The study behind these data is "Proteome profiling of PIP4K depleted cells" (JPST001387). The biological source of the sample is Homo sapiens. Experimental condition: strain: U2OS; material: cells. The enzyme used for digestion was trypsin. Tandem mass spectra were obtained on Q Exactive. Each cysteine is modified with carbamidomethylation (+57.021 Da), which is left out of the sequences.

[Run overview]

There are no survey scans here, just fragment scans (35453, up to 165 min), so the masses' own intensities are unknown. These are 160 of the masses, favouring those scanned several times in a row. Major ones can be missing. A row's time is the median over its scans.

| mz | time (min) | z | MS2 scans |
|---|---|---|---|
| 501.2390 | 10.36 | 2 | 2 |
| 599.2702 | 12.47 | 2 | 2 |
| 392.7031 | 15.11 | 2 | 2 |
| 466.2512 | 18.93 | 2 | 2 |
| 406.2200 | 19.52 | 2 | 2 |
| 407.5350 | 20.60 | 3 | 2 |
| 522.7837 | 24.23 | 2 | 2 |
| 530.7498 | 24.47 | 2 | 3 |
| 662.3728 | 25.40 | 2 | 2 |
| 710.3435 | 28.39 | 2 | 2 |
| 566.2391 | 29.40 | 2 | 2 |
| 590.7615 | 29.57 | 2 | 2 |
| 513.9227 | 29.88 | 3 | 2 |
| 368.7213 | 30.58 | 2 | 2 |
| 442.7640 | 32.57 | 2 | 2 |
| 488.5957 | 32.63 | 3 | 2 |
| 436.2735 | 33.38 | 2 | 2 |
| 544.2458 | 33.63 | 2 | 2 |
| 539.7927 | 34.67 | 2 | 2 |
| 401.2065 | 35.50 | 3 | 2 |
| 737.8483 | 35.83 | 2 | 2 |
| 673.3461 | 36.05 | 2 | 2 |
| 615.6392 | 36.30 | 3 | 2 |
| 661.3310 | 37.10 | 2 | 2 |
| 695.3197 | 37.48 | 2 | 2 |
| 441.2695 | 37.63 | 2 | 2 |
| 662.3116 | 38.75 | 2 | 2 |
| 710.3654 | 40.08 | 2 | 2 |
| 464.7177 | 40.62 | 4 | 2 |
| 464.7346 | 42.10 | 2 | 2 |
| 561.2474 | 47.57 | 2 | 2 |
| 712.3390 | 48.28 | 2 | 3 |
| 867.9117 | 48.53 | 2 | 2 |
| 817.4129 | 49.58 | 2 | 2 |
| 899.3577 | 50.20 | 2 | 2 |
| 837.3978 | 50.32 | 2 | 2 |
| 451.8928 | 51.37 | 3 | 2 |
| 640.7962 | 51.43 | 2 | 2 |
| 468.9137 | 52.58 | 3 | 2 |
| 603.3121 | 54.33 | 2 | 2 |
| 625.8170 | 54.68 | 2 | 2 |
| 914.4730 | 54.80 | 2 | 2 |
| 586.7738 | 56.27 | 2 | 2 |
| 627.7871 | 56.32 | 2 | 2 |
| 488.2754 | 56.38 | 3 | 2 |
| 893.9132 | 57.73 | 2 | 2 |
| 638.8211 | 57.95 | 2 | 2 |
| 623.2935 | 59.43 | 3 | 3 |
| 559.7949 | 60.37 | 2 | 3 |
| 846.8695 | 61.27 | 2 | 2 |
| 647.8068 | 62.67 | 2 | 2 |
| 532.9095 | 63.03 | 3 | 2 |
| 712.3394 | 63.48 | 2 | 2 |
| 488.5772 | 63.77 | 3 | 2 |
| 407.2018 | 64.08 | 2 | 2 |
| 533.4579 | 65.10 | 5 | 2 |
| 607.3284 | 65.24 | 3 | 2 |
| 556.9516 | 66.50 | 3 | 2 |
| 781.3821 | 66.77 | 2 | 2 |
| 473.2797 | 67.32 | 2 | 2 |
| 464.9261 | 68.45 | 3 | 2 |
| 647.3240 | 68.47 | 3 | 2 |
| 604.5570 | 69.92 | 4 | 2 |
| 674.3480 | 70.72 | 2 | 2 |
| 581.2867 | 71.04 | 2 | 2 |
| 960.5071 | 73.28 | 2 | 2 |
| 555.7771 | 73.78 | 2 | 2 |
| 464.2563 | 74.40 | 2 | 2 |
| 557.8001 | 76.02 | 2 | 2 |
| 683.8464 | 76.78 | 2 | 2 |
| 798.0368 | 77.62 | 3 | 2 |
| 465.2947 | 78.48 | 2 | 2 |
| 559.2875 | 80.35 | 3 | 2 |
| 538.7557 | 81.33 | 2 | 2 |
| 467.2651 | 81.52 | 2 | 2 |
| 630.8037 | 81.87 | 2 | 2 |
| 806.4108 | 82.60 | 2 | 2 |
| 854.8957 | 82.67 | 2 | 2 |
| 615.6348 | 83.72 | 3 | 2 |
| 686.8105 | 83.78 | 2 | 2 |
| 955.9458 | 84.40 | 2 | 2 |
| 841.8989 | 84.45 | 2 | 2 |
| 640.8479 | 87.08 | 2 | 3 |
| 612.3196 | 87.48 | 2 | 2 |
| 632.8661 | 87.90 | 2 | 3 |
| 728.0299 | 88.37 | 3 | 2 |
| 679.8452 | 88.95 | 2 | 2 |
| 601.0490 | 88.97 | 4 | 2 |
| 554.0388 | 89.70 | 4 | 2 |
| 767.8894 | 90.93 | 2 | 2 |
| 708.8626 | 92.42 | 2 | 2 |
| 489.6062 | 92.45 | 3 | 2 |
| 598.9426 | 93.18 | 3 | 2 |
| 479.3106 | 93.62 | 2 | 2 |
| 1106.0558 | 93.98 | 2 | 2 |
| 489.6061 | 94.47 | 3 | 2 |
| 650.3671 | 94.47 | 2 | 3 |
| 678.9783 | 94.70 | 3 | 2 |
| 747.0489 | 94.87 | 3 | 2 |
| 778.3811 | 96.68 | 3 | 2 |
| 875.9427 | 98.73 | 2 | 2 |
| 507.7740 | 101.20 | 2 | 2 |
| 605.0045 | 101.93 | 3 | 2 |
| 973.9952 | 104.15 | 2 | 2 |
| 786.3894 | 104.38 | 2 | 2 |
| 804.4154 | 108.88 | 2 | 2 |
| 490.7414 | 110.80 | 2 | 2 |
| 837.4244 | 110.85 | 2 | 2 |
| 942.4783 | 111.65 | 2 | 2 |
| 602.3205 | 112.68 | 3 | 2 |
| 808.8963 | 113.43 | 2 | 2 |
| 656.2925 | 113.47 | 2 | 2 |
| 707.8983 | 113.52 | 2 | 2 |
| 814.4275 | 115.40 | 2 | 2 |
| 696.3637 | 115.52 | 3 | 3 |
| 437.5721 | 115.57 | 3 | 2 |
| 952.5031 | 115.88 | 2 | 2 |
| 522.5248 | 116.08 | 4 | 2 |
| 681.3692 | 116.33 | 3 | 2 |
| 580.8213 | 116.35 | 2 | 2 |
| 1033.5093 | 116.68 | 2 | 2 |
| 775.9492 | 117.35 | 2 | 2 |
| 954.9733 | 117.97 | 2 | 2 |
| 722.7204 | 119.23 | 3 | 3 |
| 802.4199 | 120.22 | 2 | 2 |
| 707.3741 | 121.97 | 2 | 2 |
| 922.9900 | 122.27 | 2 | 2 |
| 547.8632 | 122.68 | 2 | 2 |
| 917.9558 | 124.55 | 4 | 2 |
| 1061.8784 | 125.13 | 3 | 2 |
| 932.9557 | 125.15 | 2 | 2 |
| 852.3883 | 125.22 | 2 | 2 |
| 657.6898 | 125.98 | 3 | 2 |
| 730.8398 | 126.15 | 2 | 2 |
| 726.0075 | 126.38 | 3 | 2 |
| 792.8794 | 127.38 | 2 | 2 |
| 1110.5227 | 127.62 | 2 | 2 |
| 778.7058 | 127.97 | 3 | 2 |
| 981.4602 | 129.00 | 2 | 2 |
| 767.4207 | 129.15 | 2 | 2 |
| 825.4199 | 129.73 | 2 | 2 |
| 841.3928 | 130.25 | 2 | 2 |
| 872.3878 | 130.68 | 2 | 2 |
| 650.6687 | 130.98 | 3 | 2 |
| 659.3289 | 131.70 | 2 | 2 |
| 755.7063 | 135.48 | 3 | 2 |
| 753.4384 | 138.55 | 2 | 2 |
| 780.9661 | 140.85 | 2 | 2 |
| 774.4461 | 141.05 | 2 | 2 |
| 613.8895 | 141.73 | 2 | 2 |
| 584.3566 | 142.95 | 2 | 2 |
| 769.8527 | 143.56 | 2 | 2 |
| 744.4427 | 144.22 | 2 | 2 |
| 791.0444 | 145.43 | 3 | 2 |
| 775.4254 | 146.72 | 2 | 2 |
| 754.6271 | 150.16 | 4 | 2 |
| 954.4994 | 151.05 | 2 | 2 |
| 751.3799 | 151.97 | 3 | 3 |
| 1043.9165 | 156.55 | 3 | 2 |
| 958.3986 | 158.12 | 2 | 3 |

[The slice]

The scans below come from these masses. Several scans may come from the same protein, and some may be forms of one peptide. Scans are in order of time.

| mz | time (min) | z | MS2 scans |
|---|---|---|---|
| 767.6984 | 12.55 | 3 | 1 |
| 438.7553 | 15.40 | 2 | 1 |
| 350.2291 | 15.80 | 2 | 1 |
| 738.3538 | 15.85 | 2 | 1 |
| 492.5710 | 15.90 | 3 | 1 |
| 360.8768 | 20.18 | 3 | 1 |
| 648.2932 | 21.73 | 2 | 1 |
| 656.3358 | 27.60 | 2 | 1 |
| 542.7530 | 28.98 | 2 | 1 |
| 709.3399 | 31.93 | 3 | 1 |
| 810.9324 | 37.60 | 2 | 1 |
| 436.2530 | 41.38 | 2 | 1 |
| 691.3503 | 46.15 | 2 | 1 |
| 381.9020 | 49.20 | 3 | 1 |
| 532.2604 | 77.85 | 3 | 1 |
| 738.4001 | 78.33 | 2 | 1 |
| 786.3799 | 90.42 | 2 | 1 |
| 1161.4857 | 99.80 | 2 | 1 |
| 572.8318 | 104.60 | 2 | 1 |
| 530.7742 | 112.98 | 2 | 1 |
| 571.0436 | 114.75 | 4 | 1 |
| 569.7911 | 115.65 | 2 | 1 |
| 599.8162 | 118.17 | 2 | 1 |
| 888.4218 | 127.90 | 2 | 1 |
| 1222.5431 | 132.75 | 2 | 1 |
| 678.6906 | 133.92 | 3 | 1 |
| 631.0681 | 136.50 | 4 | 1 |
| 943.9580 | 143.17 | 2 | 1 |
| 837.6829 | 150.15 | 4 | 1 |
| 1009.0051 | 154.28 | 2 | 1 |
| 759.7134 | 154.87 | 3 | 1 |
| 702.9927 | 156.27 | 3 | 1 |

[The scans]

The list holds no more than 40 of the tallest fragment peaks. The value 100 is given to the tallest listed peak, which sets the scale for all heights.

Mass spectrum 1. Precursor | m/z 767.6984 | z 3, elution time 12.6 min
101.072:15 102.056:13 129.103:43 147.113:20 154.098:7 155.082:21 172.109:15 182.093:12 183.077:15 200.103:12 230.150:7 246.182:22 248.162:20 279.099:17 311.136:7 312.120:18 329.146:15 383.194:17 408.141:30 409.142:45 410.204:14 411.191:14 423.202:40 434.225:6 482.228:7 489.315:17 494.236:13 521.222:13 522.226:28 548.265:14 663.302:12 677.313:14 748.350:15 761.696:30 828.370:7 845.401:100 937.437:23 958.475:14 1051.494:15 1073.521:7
Peptide: QAEVANQETKEDLPAENGETK
Posterior probability: 0.99
Could also be: -
From: Non-histone chromosomal protein HMG-14 (HMGN1, P05114)
Peak assignments: y1 (147.11), y2 (248.16), y4 (434.23), y5 (548.27), y6 (677.31), y7 (748.35), y8 (845.40), y8++ (423.20), y9 (958.48), y10 (1073.52), y17++ (937.44), y19++ (1051.49), b2 (200.10), b3 (329.15), y1-H2O (129.10), y2-H2O (230.15), y8-NH3 (828.37), b2-H2O (182.09), b2-NH3 (183.08), b3-H2O (311.14), b3-NH3 (312.12), b4-H2O (410.20), b4-NH3 (411.19), b5-NH3 (482.23), b12-H2O++ (663.30), a1 (101.07), a2 (172.11), precursor-H2O+++ (761.70), imm. E (102.06)

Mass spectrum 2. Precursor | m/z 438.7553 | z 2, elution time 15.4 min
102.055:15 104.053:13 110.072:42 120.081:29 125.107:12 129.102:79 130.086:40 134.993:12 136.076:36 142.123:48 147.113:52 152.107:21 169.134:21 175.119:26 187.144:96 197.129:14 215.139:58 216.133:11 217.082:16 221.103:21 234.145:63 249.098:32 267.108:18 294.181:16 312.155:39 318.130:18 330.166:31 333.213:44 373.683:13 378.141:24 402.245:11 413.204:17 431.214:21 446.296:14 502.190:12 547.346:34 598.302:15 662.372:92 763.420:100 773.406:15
Peptide: LTDTLVSK
Posterior probability: 0.98
Could also be: -
From: Kinectin (KTN1, Q86UP2)
Peak assignments: y1 (147.11), y2 (234.15), y3 (333.21), y4 (446.30), y5 (547.35), y6 (662.37), y7 (763.42), b2 (215.14), b3 (330.17), b4 (431.21), y1-H2O (129.10), y1-NH3 (130.09), y2-H2O (216.13), b2-H2O (197.13), b3-H2O (312.16), b4-H2O (413.20), a2 (187.14), TD internal (217.08), TDT internal (318.13)

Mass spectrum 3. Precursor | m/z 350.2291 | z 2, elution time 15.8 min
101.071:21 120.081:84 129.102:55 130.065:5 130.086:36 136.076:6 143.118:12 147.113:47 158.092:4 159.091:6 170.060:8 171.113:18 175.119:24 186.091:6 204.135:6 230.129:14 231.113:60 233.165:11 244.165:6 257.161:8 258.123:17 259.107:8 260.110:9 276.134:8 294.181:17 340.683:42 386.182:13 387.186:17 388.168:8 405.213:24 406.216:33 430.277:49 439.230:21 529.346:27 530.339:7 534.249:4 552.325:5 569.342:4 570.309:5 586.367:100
Peptide: IGVGVVR
Posterior probability: 0.98
Could also be: -
From: tRNA N6-adenosine threonylcarbamoyltransferase (OSGEP, Q9NPF4)
Peak assignments: y1 (175.12), y4 (430.28), y5 (529.35), y6 (586.37), b2 (171.11), y1-NH3 (158.09), y2-NH3 (257.16), y6-NH3 (569.34), a2 (143.12)

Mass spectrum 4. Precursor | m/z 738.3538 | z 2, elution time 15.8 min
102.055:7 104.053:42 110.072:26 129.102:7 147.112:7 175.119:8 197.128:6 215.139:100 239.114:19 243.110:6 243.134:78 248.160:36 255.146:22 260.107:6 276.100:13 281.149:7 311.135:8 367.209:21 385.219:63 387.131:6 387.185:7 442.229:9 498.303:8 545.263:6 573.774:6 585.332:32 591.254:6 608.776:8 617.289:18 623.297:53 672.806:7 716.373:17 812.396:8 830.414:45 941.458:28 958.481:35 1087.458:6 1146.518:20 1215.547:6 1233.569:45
Peptide: LESGMQNMSIHTK
Posterior probability: 0.99
Could also be: -
From: Keratin, type II cytoskeletal 8 (KRT8, P05787) (or a close relative)
Peak assignments: y1 (147.11), y2 (248.16), y3 (385.22), y4 (498.30), y5 (585.33), y6 (716.37), y7 (830.41), y8 (958.48), y9++ (545.26), y10++ (573.77), y11 (1233.57), y11++ (617.29), b2 (243.13), b4 (387.19), y1-H2O (129.10), y3-H2O (367.21), y8-NH3 (941.46), y11-H2O (1215.55), y11-NH3++ (608.78), y12-H2O++ (672.81), a2 (215.14), HT internal (239.11), QN internal (243.11), MQ internal (260.11), SGM internal (276.10), imm. E (102.06), imm. M (104.05), imm. H (110.07)

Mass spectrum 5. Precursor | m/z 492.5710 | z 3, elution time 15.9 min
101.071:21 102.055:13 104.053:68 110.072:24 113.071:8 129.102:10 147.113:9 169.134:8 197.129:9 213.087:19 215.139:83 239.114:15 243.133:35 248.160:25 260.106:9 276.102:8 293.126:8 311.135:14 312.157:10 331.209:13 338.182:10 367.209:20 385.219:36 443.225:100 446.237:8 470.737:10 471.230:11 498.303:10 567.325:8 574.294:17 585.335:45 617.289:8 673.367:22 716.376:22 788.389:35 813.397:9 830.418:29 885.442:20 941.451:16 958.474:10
Same neutral mass as scan 4, at another charge and at about the same time. Recurring here: scan 4's y2, y3, y4, y5, y6, y7, y8 and y11++.
Peptide: LESGMQNMSIHTK
Posterior probability: 0.99
Could also be: -
From: Keratin, type II cytoskeletal 8 (KRT8, P05787) (or a close relative)
Peak assignments: y1 (147.11), y2 (248.16), y3 (385.22), y4 (498.30), y5 (585.34), y6 (716.38), y7 (830.42), y8 (958.47), y11++ (617.29), b2 (243.13), y1-H2O (129.10), y3-H2O (367.21), y5-H2O (567.33), y7-NH3 (813.40), y8-NH3 (941.45), y8-H2O++ (470.74), y8-NH3++ (471.23), b3-H2O (312.16), a2 (215.14), HT internal (239.11), MQ internal (260.11), SGM internal (276.10), SIH internal (338.18), imm. Q (101.07), imm. E (102.06), imm. M (104.05), imm. H (110.07)
Probably mixed in: VPDVQDGVR, 2+, precursor 492.76. Ions: b2 (197.13), y3 (331.21), y4 (446.24), y5 (574.29), y6 (673.37), y7 (788.39), y8 (885.44)

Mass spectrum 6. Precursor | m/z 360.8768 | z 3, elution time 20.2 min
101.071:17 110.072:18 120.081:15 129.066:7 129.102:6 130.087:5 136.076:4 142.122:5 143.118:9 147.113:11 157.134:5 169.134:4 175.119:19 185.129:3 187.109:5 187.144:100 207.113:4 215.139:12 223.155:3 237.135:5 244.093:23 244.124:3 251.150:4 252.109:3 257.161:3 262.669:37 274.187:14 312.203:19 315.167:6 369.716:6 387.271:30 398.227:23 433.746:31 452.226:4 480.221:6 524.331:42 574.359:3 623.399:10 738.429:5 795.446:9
Peptide: TLAGDVHIVR
Posterior probability: 0.99
Could also be: -
From: Vacuolar protein sorting-associated protein 29 (VPS29, Q9UBQ0)
Peak assignments: y1 (175.12), y2 (274.19), y3 (387.27), y4 (524.33), y4++ (262.67), y5 (623.40), y5++ (312.20), y6 (738.43), y6++ (369.72), y7 (795.45), y7++ (398.23), y8++ (433.75), b2 (215.14), y2-NH3 (257.16), a2 (187.14), AG-CO internal (101.07), AG internal (129.07), LA-CO internal (157.13), LA internal (185.13), HI-CO internal (223.16), VH internal (237.14), AGD internal (244.09), HI internal (251.15), imm. H (110.07)

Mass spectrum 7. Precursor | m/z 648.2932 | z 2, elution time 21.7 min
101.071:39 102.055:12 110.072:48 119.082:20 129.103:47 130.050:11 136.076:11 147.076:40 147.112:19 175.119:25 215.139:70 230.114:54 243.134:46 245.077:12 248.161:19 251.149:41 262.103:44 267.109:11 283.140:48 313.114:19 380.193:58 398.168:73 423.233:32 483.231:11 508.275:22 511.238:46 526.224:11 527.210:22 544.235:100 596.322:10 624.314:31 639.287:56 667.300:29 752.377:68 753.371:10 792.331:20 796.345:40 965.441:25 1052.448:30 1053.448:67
Peptide: LEEQEEDTFR
Posterior probability: 0.99
Could also be: -
From: ATPase family AAA domain-containing protein 2 (ATAD2, Q6PL18)
Peak assignments: y1 (175.12), y3 (423.23), y5 (667.30), y6 (796.35), y8 (1053.45), b2 (243.13), a2 (215.14), precursor-H2O++ (639.29), imm. Q (101.07), imm. E (102.06)

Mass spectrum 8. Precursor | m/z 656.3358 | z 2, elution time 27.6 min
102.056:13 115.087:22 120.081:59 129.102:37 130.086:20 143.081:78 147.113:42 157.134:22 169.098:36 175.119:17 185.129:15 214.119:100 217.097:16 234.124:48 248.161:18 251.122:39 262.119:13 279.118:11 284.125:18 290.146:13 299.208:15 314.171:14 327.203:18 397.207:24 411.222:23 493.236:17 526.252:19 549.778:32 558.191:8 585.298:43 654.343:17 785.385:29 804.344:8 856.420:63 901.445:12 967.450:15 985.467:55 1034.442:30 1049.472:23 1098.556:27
Peptide: AAALEAMKDYTK
Posterior probability: 0.99
Could also be: -
From: Stress-induced-phosphoprotein 1 (STIP1, P31948)
Peak assignments: y1 (147.11), y2 (248.16), y3 (411.22), y4 (526.25), y5 (654.34), y6 (785.39), y7 (856.42), y8 (985.47), y8++ (493.24), y9 (1098.56), y9++ (549.78), y10++ (585.30), b2 (143.08), b3 (214.12), b4 (327.20), b9 (901.45), y1-H2O (129.10), y1-NH3 (130.09), y8-H2O (967.45), a2 (115.09), a4 (299.21), AL-CO internal (157.13), AL internal (185.13), ALE internal (314.17), imm. E (102.06)

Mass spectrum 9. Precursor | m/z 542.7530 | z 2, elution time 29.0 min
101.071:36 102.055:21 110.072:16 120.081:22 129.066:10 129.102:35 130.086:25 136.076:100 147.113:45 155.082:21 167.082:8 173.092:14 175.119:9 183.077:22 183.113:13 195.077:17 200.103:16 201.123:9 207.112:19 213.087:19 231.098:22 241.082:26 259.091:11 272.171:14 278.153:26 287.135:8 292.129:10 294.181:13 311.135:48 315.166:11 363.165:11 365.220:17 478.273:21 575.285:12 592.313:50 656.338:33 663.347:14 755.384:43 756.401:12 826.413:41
Peptide: EEAYNSLMK
Posterior probability: 0.99
Could also be: -
From: Leucine-rich PPR motif-containing protein, mitochondrial (LRPPRC, P42704)
Peak assignments: y1 (147.11), y2 (278.15), y4 (478.27), y5 (592.31), y7 (826.41), b2 (259.09), y1-H2O (129.10), y1-NH3 (130.09), y5-NH3 (575.29), b2-H2O (241.08), a1 (102.06), a2 (231.10), SL-H2O internal (183.11), SL internal (201.12), NSL internal (315.17), imm. Y (136.08)

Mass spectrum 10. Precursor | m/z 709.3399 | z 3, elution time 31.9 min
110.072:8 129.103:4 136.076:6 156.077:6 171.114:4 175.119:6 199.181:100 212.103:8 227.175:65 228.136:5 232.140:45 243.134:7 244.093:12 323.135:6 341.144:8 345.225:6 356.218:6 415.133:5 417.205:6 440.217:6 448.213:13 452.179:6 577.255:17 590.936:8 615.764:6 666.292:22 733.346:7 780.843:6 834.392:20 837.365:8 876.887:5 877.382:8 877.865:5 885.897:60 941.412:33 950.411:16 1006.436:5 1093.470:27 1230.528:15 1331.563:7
Peptide: IIEPNEVTHSGDTGVETDGR
Posterior probability: 0.99
Could also be: -
From: Isoform 3 of Xaa-Pro aminopeptidase 1 (XPNPEP1, Q9NQW7-3)
Peak assignments: y1 (175.12), y2 (232.14), y4 (448.21), y5 (577.26), y7 (733.35), y8 (834.39), y10 (1006.44), y11 (1093.47), y12 (1230.53), y12++ (615.76), y13 (1331.56), y13++ (666.29), y16++ (837.37), y17++ (885.90), y17+++ (590.94), y18++ (950.41), b2 (227.18), b3 (356.22), y17-H2O++ (876.89), y17-NH3++ (877.38), y18-H2O++ (941.41), a2 (199.18), PN internal (212.10), IE internal (243.13), NE internal (244.09), EPN-H2O internal (323.14), EPN internal (341.14), imm. H (110.07)

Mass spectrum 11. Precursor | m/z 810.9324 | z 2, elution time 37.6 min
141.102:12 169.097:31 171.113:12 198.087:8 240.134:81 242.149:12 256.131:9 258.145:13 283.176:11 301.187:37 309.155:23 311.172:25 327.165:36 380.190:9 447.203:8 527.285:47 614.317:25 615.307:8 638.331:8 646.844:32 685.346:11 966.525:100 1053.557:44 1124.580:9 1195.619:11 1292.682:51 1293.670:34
Peptide: LGSAPAASPALASPEGPK
Posterior probability: 0.99
Could also be: -
From: Coiled-coil domain-containing protein 9B (CCDC9B, Q6ZUT6)
Peak assignments: y3 (301.19), y5 (527.29), y6 (614.32), y7 (685.35), y10 (966.53), y11 (1053.56), y12 (1124.58), y13 (1195.62), y14 (1292.68), y14++ (646.84), b2 (171.11), b3 (258.15), y3-H2O (283.18), y14-NH3++ (638.33), b3-H2O (240.13), b4-H2O (311.17), AP-CO internal (141.10), AP internal (169.10), SAP internal (256.13), SAPA internal (327.17)

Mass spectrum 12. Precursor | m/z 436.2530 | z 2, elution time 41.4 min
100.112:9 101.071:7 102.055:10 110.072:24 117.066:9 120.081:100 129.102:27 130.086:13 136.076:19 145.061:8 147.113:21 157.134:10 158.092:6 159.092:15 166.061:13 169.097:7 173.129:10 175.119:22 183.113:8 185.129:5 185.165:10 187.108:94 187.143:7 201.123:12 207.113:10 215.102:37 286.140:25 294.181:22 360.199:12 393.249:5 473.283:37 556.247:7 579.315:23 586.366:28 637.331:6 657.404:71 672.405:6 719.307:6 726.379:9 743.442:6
Peptide: DVALLQGR
Posterior probability: 0.99
Could also be: -
From: Melanoma-associated antigen D2 (MAGED2, Q9UNF1)
Peak assignments: y1 (175.12), y3 (360.20), y4 (473.28), y5 (586.37), y6 (657.40), b2 (215.10), b3 (286.14), y1-NH3 (158.09), a2 (187.11), AL-CO internal (157.13), AL internal (185.13), imm. Q (101.07)

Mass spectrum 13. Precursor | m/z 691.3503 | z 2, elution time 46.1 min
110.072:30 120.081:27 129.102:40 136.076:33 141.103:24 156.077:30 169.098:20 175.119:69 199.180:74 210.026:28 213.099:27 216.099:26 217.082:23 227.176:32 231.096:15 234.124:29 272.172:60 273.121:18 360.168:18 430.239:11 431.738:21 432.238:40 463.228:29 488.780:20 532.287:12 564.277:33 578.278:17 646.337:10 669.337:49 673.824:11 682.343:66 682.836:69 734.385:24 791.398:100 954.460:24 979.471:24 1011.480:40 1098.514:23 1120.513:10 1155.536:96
Peptide: LLGSGYGGLTGGSSR
Posterior probability: 0.90
Could also be: -
From: CLIP-associating protein 1 (CLASP1, Q7Z460)
Peak assignments: y1 (175.12), y5 (463.23), y6 (564.28), y8 (734.39), y9 (791.40), y10 (954.46), y11 (1011.48), y12 (1098.51), y13 (1155.54), y13++ (578.28), b2 (227.18), a2 (199.18), precursor-H2O++ (682.34), precursor-NH3++ (682.84), TGG internal (216.10), imm. Y (136.08)

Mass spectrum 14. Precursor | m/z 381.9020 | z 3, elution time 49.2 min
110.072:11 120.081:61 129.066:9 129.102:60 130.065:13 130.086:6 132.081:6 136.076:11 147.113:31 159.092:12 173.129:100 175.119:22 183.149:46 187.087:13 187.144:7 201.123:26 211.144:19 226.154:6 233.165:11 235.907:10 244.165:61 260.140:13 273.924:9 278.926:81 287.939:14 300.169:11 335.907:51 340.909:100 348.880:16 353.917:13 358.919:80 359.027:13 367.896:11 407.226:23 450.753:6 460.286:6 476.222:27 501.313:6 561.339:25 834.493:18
Peptide: VPLWIKPYK
Posterior probability: 0.85
Could also be: -
From: Phosphatidylinositol 4-kinase beta (PI4KB, Q9UBF8)
Peak assignments: y1 (147.11), y3 (407.23), y6 (834.49), y8+++ (348.88), y1-H2O (129.10), y1-NH3 (130.09), imm. Y (136.08), imm. W (159.09)

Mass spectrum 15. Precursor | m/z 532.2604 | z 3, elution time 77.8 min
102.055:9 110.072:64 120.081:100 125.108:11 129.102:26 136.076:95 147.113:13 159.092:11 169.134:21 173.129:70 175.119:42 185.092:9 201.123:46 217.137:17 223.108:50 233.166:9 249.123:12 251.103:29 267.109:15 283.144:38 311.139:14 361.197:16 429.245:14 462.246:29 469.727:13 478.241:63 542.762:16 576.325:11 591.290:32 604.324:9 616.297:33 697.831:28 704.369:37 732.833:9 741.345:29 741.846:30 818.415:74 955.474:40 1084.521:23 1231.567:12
Peptide: LSYFEHNLETWR
Posterior probability: 0.99
Could also be: -
From: Guanine nucleotide-binding protein-like 1 (GNL1, P36915)
Peak assignments: y1 (175.12), y2 (361.20), y3 (462.25), y4 (591.29), y5 (704.37), y6 (818.42), y7 (955.47), y7++ (478.24), y8 (1084.52), y8++ (542.76), y9++ (616.30), y10++ (697.83), y11++ (741.35), b2 (201.12), y7-NH3++ (469.73), y11-NH3++ (732.83), a2 (173.13), SY-CO internal (223.11), SY internal (251.10), EH internal (267.11), YF-CO internal (283.14), YF internal (311.14), imm. E (102.06), imm. H (110.07), imm. F (120.08), imm. Y (136.08), imm. W (159.09), y11++ isotope (741.85)

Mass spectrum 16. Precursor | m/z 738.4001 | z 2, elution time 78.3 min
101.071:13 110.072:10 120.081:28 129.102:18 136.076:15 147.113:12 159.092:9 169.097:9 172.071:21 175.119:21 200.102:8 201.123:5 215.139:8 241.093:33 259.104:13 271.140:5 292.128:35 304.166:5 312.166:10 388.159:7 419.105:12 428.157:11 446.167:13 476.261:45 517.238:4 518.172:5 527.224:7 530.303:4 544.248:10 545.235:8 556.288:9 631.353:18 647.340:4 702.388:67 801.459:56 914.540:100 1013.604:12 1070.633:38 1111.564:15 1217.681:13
Peptide: NGSFGVLVATNVAAR
Posterior probability: 0.99
Could also be: -
From: Nucleolar RNA helicase 2 (DDX21, Q9NR30)
Peak assignments: y1 (175.12), y5 (530.30), y6 (631.35), y7 (702.39), y8 (801.46), y9 (914.54), y10 (1013.60), y11 (1070.63), y12 (1217.68), b2 (172.07), b3 (259.10), b3-H2O (241.09), b4-H2O (388.16), b5-NH3 (446.17), b6-H2O (544.25), b6-NH3 (545.24), GSF internal (292.13), FGV internal (304.17), imm. F (120.08)

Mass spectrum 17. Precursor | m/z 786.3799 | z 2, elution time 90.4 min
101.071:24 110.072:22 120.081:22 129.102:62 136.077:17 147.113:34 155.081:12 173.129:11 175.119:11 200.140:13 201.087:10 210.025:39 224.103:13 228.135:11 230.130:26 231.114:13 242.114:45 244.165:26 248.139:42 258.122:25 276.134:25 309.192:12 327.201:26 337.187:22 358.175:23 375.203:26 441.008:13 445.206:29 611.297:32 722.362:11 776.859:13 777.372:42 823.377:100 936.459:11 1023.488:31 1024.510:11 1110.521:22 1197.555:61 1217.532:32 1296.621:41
Peptide: QFVSSSLPDICYR
Posterior probability: 0.99
Could also be: -
From: CCHC-type zinc finger nucleic acid binding protein (CNBP, P62633)
Peak assignments: y1 (175.12), y4 (611.30), y6 (823.38), y7 (936.46), y8 (1023.49), y9 (1110.52), y10 (1197.56), y11 (1296.62), b2 (276.13), b3 (375.20), b2-H2O (258.12), b3-NH3 (358.18), b4-NH3 (445.21), a1 (101.07), a2 (248.14), precursor-H2O++ (777.37), imm. F (120.08), imm. Y (136.08)

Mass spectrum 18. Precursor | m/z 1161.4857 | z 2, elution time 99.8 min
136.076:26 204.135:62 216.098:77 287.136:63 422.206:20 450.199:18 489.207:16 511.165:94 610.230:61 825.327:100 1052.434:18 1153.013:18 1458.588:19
Peptide: AGSICEKYGLEECTCASSDGK
Posterior probability: 0.60
Could also be: -
From: Disintegrin and metalloproteinase domain-containing protein 10 (ADAM10, O14672), if the peptide is right
Peak assignments: y2 (204.14), y8 (825.33), b3 (216.10), b5 (489.21), imm. Y (136.08)

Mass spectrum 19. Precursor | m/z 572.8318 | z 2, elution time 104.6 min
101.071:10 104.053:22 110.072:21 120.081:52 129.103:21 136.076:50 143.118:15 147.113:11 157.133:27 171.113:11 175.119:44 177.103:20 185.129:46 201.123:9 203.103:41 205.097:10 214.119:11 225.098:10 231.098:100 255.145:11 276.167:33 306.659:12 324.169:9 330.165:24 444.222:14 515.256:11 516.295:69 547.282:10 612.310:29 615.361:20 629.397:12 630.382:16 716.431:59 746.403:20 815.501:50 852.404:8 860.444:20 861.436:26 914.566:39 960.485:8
Peptide: TEVVSLLLDR
Posterior probability: 0.99
Could also be: -
From: Ankyrin repeat domain-containing protein 17 (ANKRD17, O75179)
Peak assignments: y1 (175.12), y5 (629.40), y6 (716.43), y7 (815.50), y8 (914.57), b2 (231.10), b3 (330.17), a2 (203.10)

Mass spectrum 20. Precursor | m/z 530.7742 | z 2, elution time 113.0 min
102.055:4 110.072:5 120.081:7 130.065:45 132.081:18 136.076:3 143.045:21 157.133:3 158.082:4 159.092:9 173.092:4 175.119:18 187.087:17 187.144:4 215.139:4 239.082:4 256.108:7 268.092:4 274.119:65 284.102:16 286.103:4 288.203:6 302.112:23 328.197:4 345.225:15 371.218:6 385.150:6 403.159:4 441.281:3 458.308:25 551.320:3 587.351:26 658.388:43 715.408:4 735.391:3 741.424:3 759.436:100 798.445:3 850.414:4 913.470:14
Peptide: DWTAELGIR
Posterior probability: 0.99
Could also be: -
From: Ubiquitin-conjugating enzyme E2 S (UBE2S, Q16763)
Peak assignments: y1 (175.12), y2 (288.20), y3 (345.23), y4 (458.31), y5 (587.35), y6 (658.39), y7 (759.44), b2 (302.11), b3 (403.16), y3-NH3 (328.20), y4-NH3 (441.28), y7-H2O (741.42), y7-H2O++ (371.22), b2-H2O (284.10), b3-H2O (385.15), a2 (274.12), TA internal (173.09), imm. E (102.06), imm. W (159.09)

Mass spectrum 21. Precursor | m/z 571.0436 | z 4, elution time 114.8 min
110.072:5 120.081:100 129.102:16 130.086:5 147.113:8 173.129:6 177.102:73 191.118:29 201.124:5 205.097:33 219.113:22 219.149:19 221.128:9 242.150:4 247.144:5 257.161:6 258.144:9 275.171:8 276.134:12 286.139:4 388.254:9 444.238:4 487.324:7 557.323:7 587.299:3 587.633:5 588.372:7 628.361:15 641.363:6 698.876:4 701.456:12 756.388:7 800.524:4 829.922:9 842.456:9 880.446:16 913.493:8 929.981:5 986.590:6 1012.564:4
Peptide: GFAFVTFDDHDSVDKIVIQK
Posterior probability: 0.98
Could also be: -
From: Heterogeneous nuclear ribonucleoprotein A1 (HNRNPA1, P09651) (or a close relative)
Peak assignments: y1 (147.11), y2 (275.17), y3 (388.25), y4 (487.32), y11++ (641.36), y12++ (698.88), y13++ (756.39), y14++ (829.92), y15++ (880.45), y15+++ (587.30), y16++ (929.98), b2 (205.10), b3 (276.13), y1-H2O (129.10), y1-NH3 (130.09), y2-H2O (257.16), y2-NH3 (258.14), a2 (177.10), VT-CO internal (173.13), FA-CO internal (191.12), VT internal (201.12), FA internal (219.11), FV-CO internal (219.15), IQ internal (242.15), FV internal (247.14), imm. H (110.07), imm. F (120.08), y15+++ isotope (587.63)

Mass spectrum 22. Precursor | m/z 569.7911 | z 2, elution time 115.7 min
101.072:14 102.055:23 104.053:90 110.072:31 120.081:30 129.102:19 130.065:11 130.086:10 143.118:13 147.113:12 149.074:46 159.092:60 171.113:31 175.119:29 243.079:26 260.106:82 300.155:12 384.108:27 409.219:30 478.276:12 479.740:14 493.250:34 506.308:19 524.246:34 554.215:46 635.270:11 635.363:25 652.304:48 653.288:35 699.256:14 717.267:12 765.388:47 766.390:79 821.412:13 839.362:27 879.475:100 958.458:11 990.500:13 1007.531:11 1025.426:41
Peptide: MQIMEFLAR
Posterior probability: 0.99
Could also be: -
From: Necdin (NDN, Q99608)
Peak assignments: y1 (175.12), y4 (506.31), y6 (766.39), y7 (879.48), y8 (1007.53), b2 (260.11), y8-NH3 (990.50), b2-NH3 (243.08), imm. Q (101.07), imm. E (102.06), imm. M (104.05), imm. F (120.08)
Probably mixed in: QQSEEDLLLQDFSR, 3+, precursor 569.94. Ions: y3 (409.22), y4 (524.25), y5 (652.30), b6 (717.27), y6 (765.39)

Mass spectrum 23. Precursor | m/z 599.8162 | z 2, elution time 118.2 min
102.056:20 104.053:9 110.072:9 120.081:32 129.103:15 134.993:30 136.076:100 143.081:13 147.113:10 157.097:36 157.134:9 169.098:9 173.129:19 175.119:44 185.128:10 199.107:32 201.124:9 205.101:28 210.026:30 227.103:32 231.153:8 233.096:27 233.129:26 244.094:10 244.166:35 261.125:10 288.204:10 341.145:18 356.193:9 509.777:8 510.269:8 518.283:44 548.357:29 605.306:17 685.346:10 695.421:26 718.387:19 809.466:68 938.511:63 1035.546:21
Peptide: YPENFFLLR
Posterior probability: 0.99
Could also be: -
From: Serine/threonine-protein phosphatase PP1-alpha catalytic subunit (PPP1CA, P62136) (or a close relative)
Peak assignments: y1 (175.12), y2 (288.20), y4 (548.36), y5 (695.42), y6 (809.47), y7 (938.51), y8++ (518.28), b2 (261.13), y8-NH3++ (509.78), a2 (233.13), PE-CO internal (199.11), PE internal (227.10), EN internal (244.09), PEN internal (341.15), imm. E (102.06), imm. F (120.08), imm. Y (136.08)

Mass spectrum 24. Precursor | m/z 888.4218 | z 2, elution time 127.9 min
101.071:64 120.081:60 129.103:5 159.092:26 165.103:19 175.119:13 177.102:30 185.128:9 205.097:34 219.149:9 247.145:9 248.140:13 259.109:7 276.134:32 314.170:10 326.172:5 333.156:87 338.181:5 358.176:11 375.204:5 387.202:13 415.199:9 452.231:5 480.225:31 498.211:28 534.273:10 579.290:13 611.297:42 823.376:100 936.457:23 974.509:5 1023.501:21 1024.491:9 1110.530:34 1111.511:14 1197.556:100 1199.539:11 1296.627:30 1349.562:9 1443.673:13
Against scan 17, this peptide measures about 204.08 Da heavier. The peaks in common include scan 17's y1, y4, y6, y7, y8, y9, y10 and y11. Moved by the same mass: scan 17's b2 to 480.23 (b4 here), b3 to 579.29 (b5 here).
Peptide: GFQFVSSSLPDICYR
Posterior probability: 0.99
Could also be: -
From: CCHC-type zinc finger nucleic acid binding protein (CNBP, P62633)
Peak assignments: y1 (175.12), y2 (338.18), y3 (498.21), y4 (611.30), y6 (823.38), y7 (936.46), y8 (1023.50), y9 (1110.53), y10 (1197.56), y11 (1296.63), b2 (205.10), b3 (333.16), b4 (480.23), b5 (579.29), a2 (177.10), a4 (452.23), FV-CO internal (219.15), FV internal (247.15), FQ-CO internal (248.14), FQ internal (276.13), LPD internal (326.17), QFV internal (375.20), imm. Q (101.07), imm. F (120.08)

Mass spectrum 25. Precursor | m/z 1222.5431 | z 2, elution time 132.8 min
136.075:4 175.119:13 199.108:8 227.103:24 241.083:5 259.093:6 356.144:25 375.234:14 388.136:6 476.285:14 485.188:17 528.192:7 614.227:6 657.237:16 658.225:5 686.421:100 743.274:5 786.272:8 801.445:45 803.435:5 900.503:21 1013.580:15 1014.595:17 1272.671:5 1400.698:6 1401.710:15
Peptide: GDPEEEEEEEEELVDPLTTVR
Posterior probability: 0.99
Could also be: -
From: Cytochrome b-c1 complex subunit 6-like, mitochondrial (UQCRHL, A0A096LP55) (or a close relative)
Peak assignments: y1 (175.12), y3 (375.23), y4 (476.29), y6 (686.42), y7 (801.45), y8 (900.50), y9 (1013.58), b5 (528.19), b6 (657.24), b7 (786.27), PE-CO internal (199.11), PE internal (227.10), EE-H2O internal (241.08), EE internal (259.09), PEE internal (356.14), EEE internal (388.14), PEEE internal (485.19), PEEEE internal (614.23), PEEEEE internal (743.27)

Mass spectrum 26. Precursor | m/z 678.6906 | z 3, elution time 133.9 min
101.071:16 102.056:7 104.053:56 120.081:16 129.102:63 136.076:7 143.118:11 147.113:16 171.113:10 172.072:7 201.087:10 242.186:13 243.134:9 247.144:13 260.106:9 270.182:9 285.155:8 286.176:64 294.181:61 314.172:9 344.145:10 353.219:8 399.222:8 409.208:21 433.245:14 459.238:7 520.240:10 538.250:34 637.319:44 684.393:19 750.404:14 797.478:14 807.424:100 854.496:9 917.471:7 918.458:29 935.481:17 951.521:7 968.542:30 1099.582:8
Peptide: LKLEAELGNMQGLVEDFK
Posterior probability: 0.99
Could also be: -
From: Keratin, type II cytoskeletal 8 (KRT8, P05787) (or a close relative)
Peak assignments: y1 (147.11), y2 (294.18), y3 (409.21), y4 (538.25), y5 (637.32), y6 (750.40), y7 (807.42), y8 (935.48), b2 (242.19), b6 (684.39), b7 (797.48), b8 (854.50), b9 (968.54), b10 (1099.58), y1-H2O (129.10), y4-H2O (520.24), y8-H2O (917.47), y8-NH3 (918.46), y8-H2O++ (459.24), b9-NH3 (951.52), LG-CO internal (143.12), LG internal (171.11), GN internal (172.07), EA internal (201.09), LE internal (243.13), MQ internal (260.11), GLV internal (270.18), LGN internal (285.16), LEA internal (314.17), VED internal (344.15), GLVE internal (399.22), imm. Q (101.07), imm. E (102.06), imm. M (104.05), imm. F (120.08)

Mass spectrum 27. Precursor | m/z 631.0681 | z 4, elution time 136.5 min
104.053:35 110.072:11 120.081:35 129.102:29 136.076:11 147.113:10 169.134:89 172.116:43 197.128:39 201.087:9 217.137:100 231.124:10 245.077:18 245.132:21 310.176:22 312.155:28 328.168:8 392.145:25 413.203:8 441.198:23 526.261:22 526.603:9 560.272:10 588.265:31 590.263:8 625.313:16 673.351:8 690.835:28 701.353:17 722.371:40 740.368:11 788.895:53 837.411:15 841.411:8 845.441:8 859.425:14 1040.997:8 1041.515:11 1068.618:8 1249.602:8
Peptide: MLPVDEFLPVMFDKHPVSEYK
Posterior probability: 0.99
Could also be: -
From: Procollagen galactosyltransferase 1 (COLGALT1, Q8NBJ5)
Peak assignments: y1 (147.11), y2 (310.18), y5 (625.31), y6 (722.37), y7 (859.43), y11++ (690.84), y12++ (740.37), y13++ (788.90), y14++ (845.44), y17++ (1041.00), b2 (245.13), y1-H2O (129.10), y7-H2O (841.41), a2 (217.14), PV-CO internal (169.13), PV internal (197.13), DE internal (245.08), PVD internal (312.16), PVM internal (328.17), DEF internal (392.15), PVSE internal (413.20), PVDE internal (441.20), PVDEF internal (588.27), PVMFD internal (590.26), PVDEFL internal (701.35), imm. M (104.05), imm. H (110.07), imm. F (120.08), imm. Y (136.08)

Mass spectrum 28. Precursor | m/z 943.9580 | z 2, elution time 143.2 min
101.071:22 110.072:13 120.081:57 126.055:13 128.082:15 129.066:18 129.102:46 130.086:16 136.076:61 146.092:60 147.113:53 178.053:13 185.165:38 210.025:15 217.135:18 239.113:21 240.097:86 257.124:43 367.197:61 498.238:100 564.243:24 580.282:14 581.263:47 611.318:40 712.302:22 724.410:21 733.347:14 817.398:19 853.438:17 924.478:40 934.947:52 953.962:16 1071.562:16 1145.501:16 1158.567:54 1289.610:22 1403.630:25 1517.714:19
Peptide: QQLNNMSFAEIIMGYK
Posterior probability: 0.99
Could also be: -
From: Signal transducer and activator of transcription 3 (STAT3, P40763)
Peak assignments: y1 (147.11), y3 (367.20), y4 (498.24), y5 (611.32), y6 (724.41), y7 (853.44), y8 (924.48), y9 (1071.56), y10 (1158.57), y11 (1289.61), y13 (1517.71), b2 (257.12), y1-H2O (129.10), y1-NH3 (130.09), b2-H2O (239.11), b2-NH3 (240.10), b5-H2O (580.28), b5-NH3 (581.26), b6-NH3 (712.30), b10-H2O (1145.50), a1 (101.07), precursor-H2O++ (934.95), imm. F (120.08), imm. Y (136.08)

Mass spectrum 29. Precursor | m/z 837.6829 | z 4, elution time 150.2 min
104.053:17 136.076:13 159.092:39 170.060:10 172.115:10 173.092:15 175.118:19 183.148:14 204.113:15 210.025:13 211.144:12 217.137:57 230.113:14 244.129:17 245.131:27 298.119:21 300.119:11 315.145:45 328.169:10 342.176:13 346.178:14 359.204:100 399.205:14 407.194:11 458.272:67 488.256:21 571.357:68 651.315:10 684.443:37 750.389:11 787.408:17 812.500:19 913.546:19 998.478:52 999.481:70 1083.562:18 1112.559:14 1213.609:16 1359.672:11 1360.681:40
Peptide: MITAAYVPLPTYHNLFPDSMTATQLLVPSR
Posterior probability: 0.90
Could also be: -
From: RNA-binding protein 39 (RBM39, Q14498)
Peak assignments: y1 (175.12), y3 (359.20), y4 (458.27), y5 (571.36), y6 (684.44), y7 (812.50), y8 (913.55), b2 (245.13), b3 (346.18), b5 (488.26), b6 (651.32), b7 (750.39), y3-NH3 (342.18), b3-H2O (328.17), b4-H2O (399.21), a2 (217.14), TA internal (173.09), PL-CO internal (183.15), PL internal (211.14), TQ internal (230.11), TAA internal (244.13), PDS internal (300.12), TAAY internal (407.19), imm. M (104.05), imm. Y (136.08)

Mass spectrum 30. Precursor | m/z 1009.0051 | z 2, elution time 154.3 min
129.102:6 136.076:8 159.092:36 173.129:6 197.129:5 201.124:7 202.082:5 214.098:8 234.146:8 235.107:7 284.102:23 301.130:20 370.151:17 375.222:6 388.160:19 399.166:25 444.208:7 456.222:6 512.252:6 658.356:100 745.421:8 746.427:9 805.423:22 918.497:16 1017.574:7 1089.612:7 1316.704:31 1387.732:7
Peptide: WNSLEAPDSVLFPWDLK
Posterior probability: 0.99
Could also be: -
From: Iron-responsive element-binding protein 2 (IREB2, P48200)
Peak assignments: y3 (375.22), y5 (658.36), y6 (805.42), y7 (918.50), y8 (1017.57), y11 (1316.70), y12 (1387.73), b2 (301.13), b3 (388.16), y1-H2O (129.10), b2-NH3 (284.10), b3-H2O (370.15), SL-CO internal (173.13), SL internal (201.12), NS internal (202.08), PWD internal (399.17), NSLE internal (444.21), PWDL internal (512.25), imm. W (159.09)

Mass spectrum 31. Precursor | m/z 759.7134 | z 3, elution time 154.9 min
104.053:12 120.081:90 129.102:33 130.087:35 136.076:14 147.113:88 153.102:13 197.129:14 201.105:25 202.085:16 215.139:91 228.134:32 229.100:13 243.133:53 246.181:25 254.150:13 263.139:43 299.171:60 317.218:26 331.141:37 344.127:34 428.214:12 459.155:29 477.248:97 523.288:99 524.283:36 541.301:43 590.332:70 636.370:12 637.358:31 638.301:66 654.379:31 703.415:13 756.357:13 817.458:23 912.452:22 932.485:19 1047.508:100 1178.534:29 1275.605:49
Peptide: ELLNALFSNPMDDNLICAVK
Posterior probability: 0.99
Could also be: -
From: Polyadenylate-binding protein-interacting protein 1 (PAIP1, Q9H074)
Peak assignments: y1 (147.11), y2 (246.18), y3 (317.22), y4 (477.25), y5 (590.33), y6 (703.42), y7 (817.46), y8 (932.49), y9 (1047.51), y11 (1275.61), y11++ (638.30), b2 (243.13), b5 (541.30), b6 (654.38), y1-H2O (129.10), y1-NH3 (130.09), b5-H2O (523.29), b6-H2O (636.37), b6-NH3 (637.36), a2 (215.14), PM-CO internal (201.11), LN internal (228.13), PM internal (229.10), LNA internal (299.17), CAV internal (331.14), PMD internal (344.13), PMDD internal (459.16), imm. M (104.05), imm. F (120.08)

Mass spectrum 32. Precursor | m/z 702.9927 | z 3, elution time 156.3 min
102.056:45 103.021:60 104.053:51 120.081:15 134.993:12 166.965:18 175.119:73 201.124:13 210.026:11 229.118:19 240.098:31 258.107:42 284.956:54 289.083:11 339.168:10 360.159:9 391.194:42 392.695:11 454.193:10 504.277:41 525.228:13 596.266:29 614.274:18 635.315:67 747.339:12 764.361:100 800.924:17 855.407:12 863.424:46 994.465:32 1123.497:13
Peptide: EQVDAALGAEEMVEMLTDR
Posterior probability: 0.99
Could also be: -
From: Dynactin subunit 1 (DCTN1, Q14203)
Peak assignments: y1 (175.12), y3 (391.19), y4 (504.28), y5 (635.32), y6 (764.36), y7 (863.42), y8 (994.47), y9 (1123.50), y13++ (747.34), b2 (258.11), b6 (614.27), b9 (855.41), b2-H2O (240.10), b3-H2O (339.17), b4-H2O (454.19), b5-H2O (525.23), b6-H2O (596.27), a1 (102.06), VE-CO internal (201.12), VE internal (229.12), EMV internal (360.16), imm. M (104.05)

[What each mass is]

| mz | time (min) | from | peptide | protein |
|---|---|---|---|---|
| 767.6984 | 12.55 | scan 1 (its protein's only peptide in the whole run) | QAEVANQETKEDLPAENGETK | HMGN1 (rests on one peptide) |
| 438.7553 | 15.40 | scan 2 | LTDTLVSK | KTN1 |
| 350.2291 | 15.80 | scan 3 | IGVGVVR | OSGEP |
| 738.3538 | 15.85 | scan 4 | LESGMQNMSIHTK | KRT8 (or a close relative) |
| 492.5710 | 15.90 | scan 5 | LESGMQNMSIHTK | KRT8 (or a close relative) |
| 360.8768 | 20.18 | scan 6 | TLAGDVHIVR | VPS29 |
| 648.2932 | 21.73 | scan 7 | LEEQEEDTFR | ATAD2 |
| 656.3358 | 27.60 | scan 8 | AAALEAMKDYTK | STIP1 |
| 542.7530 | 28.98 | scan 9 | EEAYNSLMK | LRPPRC |
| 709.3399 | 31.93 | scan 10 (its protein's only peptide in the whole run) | IIEPNEVTHSGDTGVETDGR | XPNPEP1 (rests on one peptide) |
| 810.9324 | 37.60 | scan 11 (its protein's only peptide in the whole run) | LGSAPAASPALASPEGPK | CCDC9B (rests on one peptide) |
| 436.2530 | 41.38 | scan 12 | DVALLQGR | MAGED2 |
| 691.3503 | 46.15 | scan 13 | LLGSGYGGLTGGSSR | CLASP1 |
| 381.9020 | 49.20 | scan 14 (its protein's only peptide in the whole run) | VPLWIKPYK | PI4KB (rests on one peptide) |
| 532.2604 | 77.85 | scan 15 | LSYFEHNLETWR | GNL1 |
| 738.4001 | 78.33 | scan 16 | NGSFGVLVATNVAAR | DDX21 |
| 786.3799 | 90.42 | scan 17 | QFVSSSLPDICYR | CNBP |
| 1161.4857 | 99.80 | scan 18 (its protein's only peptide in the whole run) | AGSICEKYGLEECTCASSDGK (uncertain) | ADAM10, if the peptide is right (rests on one peptide) |
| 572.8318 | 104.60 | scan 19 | TEVVSLLLDR | ANKRD17 |
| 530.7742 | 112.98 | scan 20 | DWTAELGIR | UBE2S |
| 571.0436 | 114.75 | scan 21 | GFAFVTFDDHDSVDKIVIQK | HNRNPA1 (or a close relative) |
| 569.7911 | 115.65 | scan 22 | MQIMEFLAR | NDN |
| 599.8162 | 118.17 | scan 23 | YPENFFLLR | PPP1CA (or a close relative) |
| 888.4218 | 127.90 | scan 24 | GFQFVSSSLPDICYR | CNBP |
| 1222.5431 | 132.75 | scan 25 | GDPEEEEEEEEELVDPLTTVR | UQCRHL (or a close relative) |
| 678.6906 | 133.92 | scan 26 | LKLEAELGNMQGLVEDFK | KRT8 (or a close relative) |
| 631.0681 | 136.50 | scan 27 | MLPVDEFLPVMFDKHPVSEYK | COLGALT1 |
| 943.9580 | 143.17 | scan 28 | QQLNNMSFAEIIMGYK | STAT3 |
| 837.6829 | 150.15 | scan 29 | MITAAYVPLPTYHNLFPDSMTATQLLVPSR | RBM39 |
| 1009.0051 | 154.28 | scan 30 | WNSLEAPDSVLFPWDLK | IREB2 |
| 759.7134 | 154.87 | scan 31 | ELLNALFSNPMDDNLICAVK | PAIP1 |
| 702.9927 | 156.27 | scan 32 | EQVDAALGAEEMVEMLTDR | DCTN1 |

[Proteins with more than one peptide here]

- Scans 4, 5 and 26: 2 peptides of Keratin, type II cytoskeletal 8 (KRT8, P05787). These scans cover residues 159-176 and 402-414 of its 483 residues.
- Scans 17 and 24: 2 peptides of CCHC-type zinc finger nucleic acid binding protein (CNBP, P62633). These scans cover residues 42-56 of its 177 residues.